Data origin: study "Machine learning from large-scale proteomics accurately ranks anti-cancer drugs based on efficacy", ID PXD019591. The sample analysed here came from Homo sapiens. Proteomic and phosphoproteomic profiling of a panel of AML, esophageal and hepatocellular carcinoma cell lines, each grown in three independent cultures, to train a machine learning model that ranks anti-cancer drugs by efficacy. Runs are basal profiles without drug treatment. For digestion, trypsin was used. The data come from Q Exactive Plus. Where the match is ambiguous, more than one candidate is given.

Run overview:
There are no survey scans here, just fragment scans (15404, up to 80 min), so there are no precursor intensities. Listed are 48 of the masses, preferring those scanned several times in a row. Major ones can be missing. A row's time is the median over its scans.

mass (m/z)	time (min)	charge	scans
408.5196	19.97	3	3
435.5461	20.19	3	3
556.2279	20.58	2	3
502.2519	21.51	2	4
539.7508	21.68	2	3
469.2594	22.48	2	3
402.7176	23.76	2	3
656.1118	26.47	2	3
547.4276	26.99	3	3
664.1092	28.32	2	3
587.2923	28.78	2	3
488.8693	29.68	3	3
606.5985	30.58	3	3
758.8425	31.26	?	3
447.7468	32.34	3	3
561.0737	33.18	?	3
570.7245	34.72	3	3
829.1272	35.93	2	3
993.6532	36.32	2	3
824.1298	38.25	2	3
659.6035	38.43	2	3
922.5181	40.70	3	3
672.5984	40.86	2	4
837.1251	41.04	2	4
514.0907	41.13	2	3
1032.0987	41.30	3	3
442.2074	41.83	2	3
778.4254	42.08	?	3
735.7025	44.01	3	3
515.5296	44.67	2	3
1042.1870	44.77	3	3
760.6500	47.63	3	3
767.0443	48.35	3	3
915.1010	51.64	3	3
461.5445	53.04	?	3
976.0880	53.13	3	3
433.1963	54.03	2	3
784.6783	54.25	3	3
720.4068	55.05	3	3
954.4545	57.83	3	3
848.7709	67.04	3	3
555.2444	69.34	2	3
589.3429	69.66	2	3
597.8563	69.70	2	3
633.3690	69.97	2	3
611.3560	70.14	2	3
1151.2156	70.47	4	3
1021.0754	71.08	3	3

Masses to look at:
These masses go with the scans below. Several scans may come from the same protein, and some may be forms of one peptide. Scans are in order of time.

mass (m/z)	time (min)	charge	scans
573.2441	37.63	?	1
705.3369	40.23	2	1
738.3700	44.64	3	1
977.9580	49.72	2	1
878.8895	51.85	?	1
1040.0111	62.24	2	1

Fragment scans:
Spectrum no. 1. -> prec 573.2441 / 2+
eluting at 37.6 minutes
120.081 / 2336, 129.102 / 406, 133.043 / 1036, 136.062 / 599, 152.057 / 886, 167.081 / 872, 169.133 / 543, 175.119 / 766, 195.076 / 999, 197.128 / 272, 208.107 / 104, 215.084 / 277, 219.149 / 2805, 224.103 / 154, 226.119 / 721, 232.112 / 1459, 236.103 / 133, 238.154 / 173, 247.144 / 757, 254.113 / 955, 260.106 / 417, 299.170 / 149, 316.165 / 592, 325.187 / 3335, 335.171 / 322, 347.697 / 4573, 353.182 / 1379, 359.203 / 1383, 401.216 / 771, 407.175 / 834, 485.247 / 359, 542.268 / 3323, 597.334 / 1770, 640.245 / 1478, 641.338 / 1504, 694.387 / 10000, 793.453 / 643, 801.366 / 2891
Sequence: FVC[Carbamidomethyl]VGGS[Phospho]PSR
Estimated confidence: almost certain, 98%
Other possibilities: none close
Source protein: Uridine phosphorylase 1 (UPP1, Q16831)
Assigned peaks:
- F immonium, 120.081
- C(cam) immonium, 133.043
- y1, 175.119
- a2, 219.149
- b2, 247.144
- y3, 359.203
- b3, 407.175
- y5-H3PO4, 485.247
- y6-H3PO4, 542.268
- y6, 640.245
- y7-H3PO4, 641.338
- y8-H3PO4, 801.366

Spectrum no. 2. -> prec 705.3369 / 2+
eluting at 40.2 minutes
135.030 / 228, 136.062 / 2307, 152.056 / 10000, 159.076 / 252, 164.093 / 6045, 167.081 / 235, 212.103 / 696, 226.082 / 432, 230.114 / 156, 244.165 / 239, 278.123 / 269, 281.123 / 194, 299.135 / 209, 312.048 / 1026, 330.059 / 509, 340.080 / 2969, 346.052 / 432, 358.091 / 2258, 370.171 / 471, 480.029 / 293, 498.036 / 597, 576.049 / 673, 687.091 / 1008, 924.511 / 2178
Sequence: ASAGTPSLSAGVS[Phospho]PK
Estimated confidence: about even, 60%
Other possibilities: ASAGT[Phospho]PSLSAGVSPK [less likely, 10%]; ASAGTPSLS[Phospho]AGVSPK [less likely, 10%]; ASAGTPS[Phospho]LSAGVSPK [less likely, 5%]
Source protein: Histone-lysine N-methyltransferase, H3 lysine-79 specific (DOT1L, Q8TEK3)
Assigned peaks (top candidate):
- b2, 159.076
- b3-H2O, 212.103
- b3, 230.114
- y2, 244.165
- b5-H2O, 370.171
- y10-H3PO4, 924.511

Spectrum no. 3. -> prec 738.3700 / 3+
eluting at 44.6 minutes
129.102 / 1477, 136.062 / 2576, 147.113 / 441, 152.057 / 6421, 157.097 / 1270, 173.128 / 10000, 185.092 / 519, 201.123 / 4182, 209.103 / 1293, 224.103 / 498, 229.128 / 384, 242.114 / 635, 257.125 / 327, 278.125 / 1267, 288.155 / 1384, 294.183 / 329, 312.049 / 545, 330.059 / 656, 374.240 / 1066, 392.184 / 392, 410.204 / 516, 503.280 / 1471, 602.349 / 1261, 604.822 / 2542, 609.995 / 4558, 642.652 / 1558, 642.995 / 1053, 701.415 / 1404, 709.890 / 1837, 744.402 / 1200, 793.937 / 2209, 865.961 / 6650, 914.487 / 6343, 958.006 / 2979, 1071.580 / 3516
Sequence: TVSPGSVS[Phospho]PIHGQGQVVENLK
Estimated confidence: almost certain, 99%
Other possibilities: none close
Source protein: Intersectin-2 (ITSN2, Q9NZM3)
Assigned peaks:
- y1-H2O, 129.102
- y1, 147.113
- int. SP-CO, 157.097
- a2, 173.128
- int. SP, 185.092
- b2, 201.123
- int. SPG-H2O, 224.103
- int. SPG, 242.114
- b3, 288.155
- y3, 374.240
- y4, 503.280
- y5, 602.349
- y11 2+, 604.822
- y18 3+, 642.652
- y6, 701.415
- y13 2+, 709.890
- y14-H3PO4 2+, 744.402
- y15-H3PO4 2+, 793.937
- y17-H3PO4 2+, 865.961
- y18-H3PO4 2+, 914.487
- y19-H3PO4 2+, 958.006
- y10, 1071.580

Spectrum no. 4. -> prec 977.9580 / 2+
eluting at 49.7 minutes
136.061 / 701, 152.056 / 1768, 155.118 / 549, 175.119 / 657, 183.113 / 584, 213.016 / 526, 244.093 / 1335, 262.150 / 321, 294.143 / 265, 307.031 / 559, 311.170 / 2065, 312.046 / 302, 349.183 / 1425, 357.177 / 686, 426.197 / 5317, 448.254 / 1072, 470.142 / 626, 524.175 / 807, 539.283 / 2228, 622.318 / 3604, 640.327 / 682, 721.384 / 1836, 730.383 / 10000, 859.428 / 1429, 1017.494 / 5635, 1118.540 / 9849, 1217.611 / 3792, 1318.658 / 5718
Sequence: S[Phospho]IQDLTVTGTEPGQVSSR
Estimated confidence: almost certain, 99%
Other possibilities: none close
Source protein: Mitogen-activated protein kinase kinase kinase 7 (MAP3K7, O43318)
Assigned peaks:
- y1, 175.119
- b2-H3PO4, 183.113
- int. QD, 244.093
- y2, 262.150
- b3-H3PO4, 311.170
- y3, 349.183
- int. IQD, 357.177
- b4-H3PO4, 426.197
- y4, 448.254
- b4, 524.175
- b5-H3PO4, 539.283
- b6-H3PO4, 640.327
- y7, 730.383
- y8, 859.428
- y10, 1017.494
- y11, 1118.540
- y12, 1217.611
- y13, 1318.658

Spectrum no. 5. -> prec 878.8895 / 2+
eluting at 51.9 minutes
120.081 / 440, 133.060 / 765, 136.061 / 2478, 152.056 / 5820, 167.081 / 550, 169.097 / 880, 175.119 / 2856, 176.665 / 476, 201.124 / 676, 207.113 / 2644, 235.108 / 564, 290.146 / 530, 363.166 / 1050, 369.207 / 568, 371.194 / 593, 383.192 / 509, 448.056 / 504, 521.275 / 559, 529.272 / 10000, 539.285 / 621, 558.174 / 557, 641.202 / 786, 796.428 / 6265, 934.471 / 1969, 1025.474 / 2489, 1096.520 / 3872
Sequence: SFQSLAC[Carbamidomethyl]S[Phospho]PGLPAADR
Estimated confidence: almost certain, 99%
Other possibilities: none close
Source protein: PDZ and LIM domain protein 2 (PDLIM2, Q96JY6)
Assigned peaks:
- F immonium, 120.081
- int. PA, 169.097
- y1, 175.119
- int. SL, 201.124
- a2, 207.113
- b2, 235.108
- y2, 290.146
- b3, 363.166
- y5, 529.272
- y8, 796.428
- y10-H3PO4, 1025.474
- y11-H3PO4, 1096.520

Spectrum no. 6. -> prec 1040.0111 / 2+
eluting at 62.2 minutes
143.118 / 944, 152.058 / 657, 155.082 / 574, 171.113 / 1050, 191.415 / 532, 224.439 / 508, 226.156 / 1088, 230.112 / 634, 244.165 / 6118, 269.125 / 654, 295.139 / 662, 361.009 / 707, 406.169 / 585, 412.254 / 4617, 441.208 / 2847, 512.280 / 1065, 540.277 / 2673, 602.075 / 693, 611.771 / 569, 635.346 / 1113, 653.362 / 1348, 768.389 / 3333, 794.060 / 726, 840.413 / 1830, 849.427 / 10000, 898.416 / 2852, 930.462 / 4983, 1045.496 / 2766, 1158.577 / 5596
Sequence: GLLPGGTQVLDGTSGFS[Phospho]PAPK
Estimated confidence: more likely than not, 75%
Other possibilities: GLLPGGTQVLDGTS[Phospho]GFSPAPK [less likely, 5%]; GLLPGGTQVLDGT[Phospho]SGFSPAPK [less likely, 5%]
Source protein: Cyclin-L2 (CCNL2, Q96S94)
Assigned peaks (top candidate):
- a2, 143.118
- int. PG, 155.082
- b2, 171.113
- y2-H2O, 226.156
- int. TQ, 230.112
- y2, 244.165
- y4, 412.254
- int. PGGTQ, 441.208
- int. PGGTQV, 540.277
- y18-H3PO4 2+, 849.427
- y18 2+, 898.416
- y10-H3PO4, 930.462
- y11-H3PO4, 1045.496
- y12-H3PO4, 1158.577

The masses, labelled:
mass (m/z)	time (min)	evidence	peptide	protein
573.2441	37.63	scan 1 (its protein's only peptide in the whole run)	FVC[Carbamidomethyl]VGGS[Phospho]PSR	UPP1 (rests on one peptide)
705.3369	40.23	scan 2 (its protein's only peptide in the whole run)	ASAGTPSLSAGVS[Phospho]PK (site uncertain)	DOT1L (rests on one peptide)
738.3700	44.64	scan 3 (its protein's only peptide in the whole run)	TVSPGSVS[Phospho]PIHGQGQVVENLK	ITSN2 (rests on one peptide)
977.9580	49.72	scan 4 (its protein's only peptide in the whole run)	S[Phospho]IQDLTVTGTEPGQVSSR	MAP3K7 (rests on one peptide)
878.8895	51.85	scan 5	SFQSLAC[Carbamidomethyl]S[Phospho]PGLPAADR	PDLIM2
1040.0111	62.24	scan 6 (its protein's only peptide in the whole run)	GLLPGGTQVLDGTSGFS[Phospho]PAPK (site uncertain)	CCNL2 (rests on one peptide)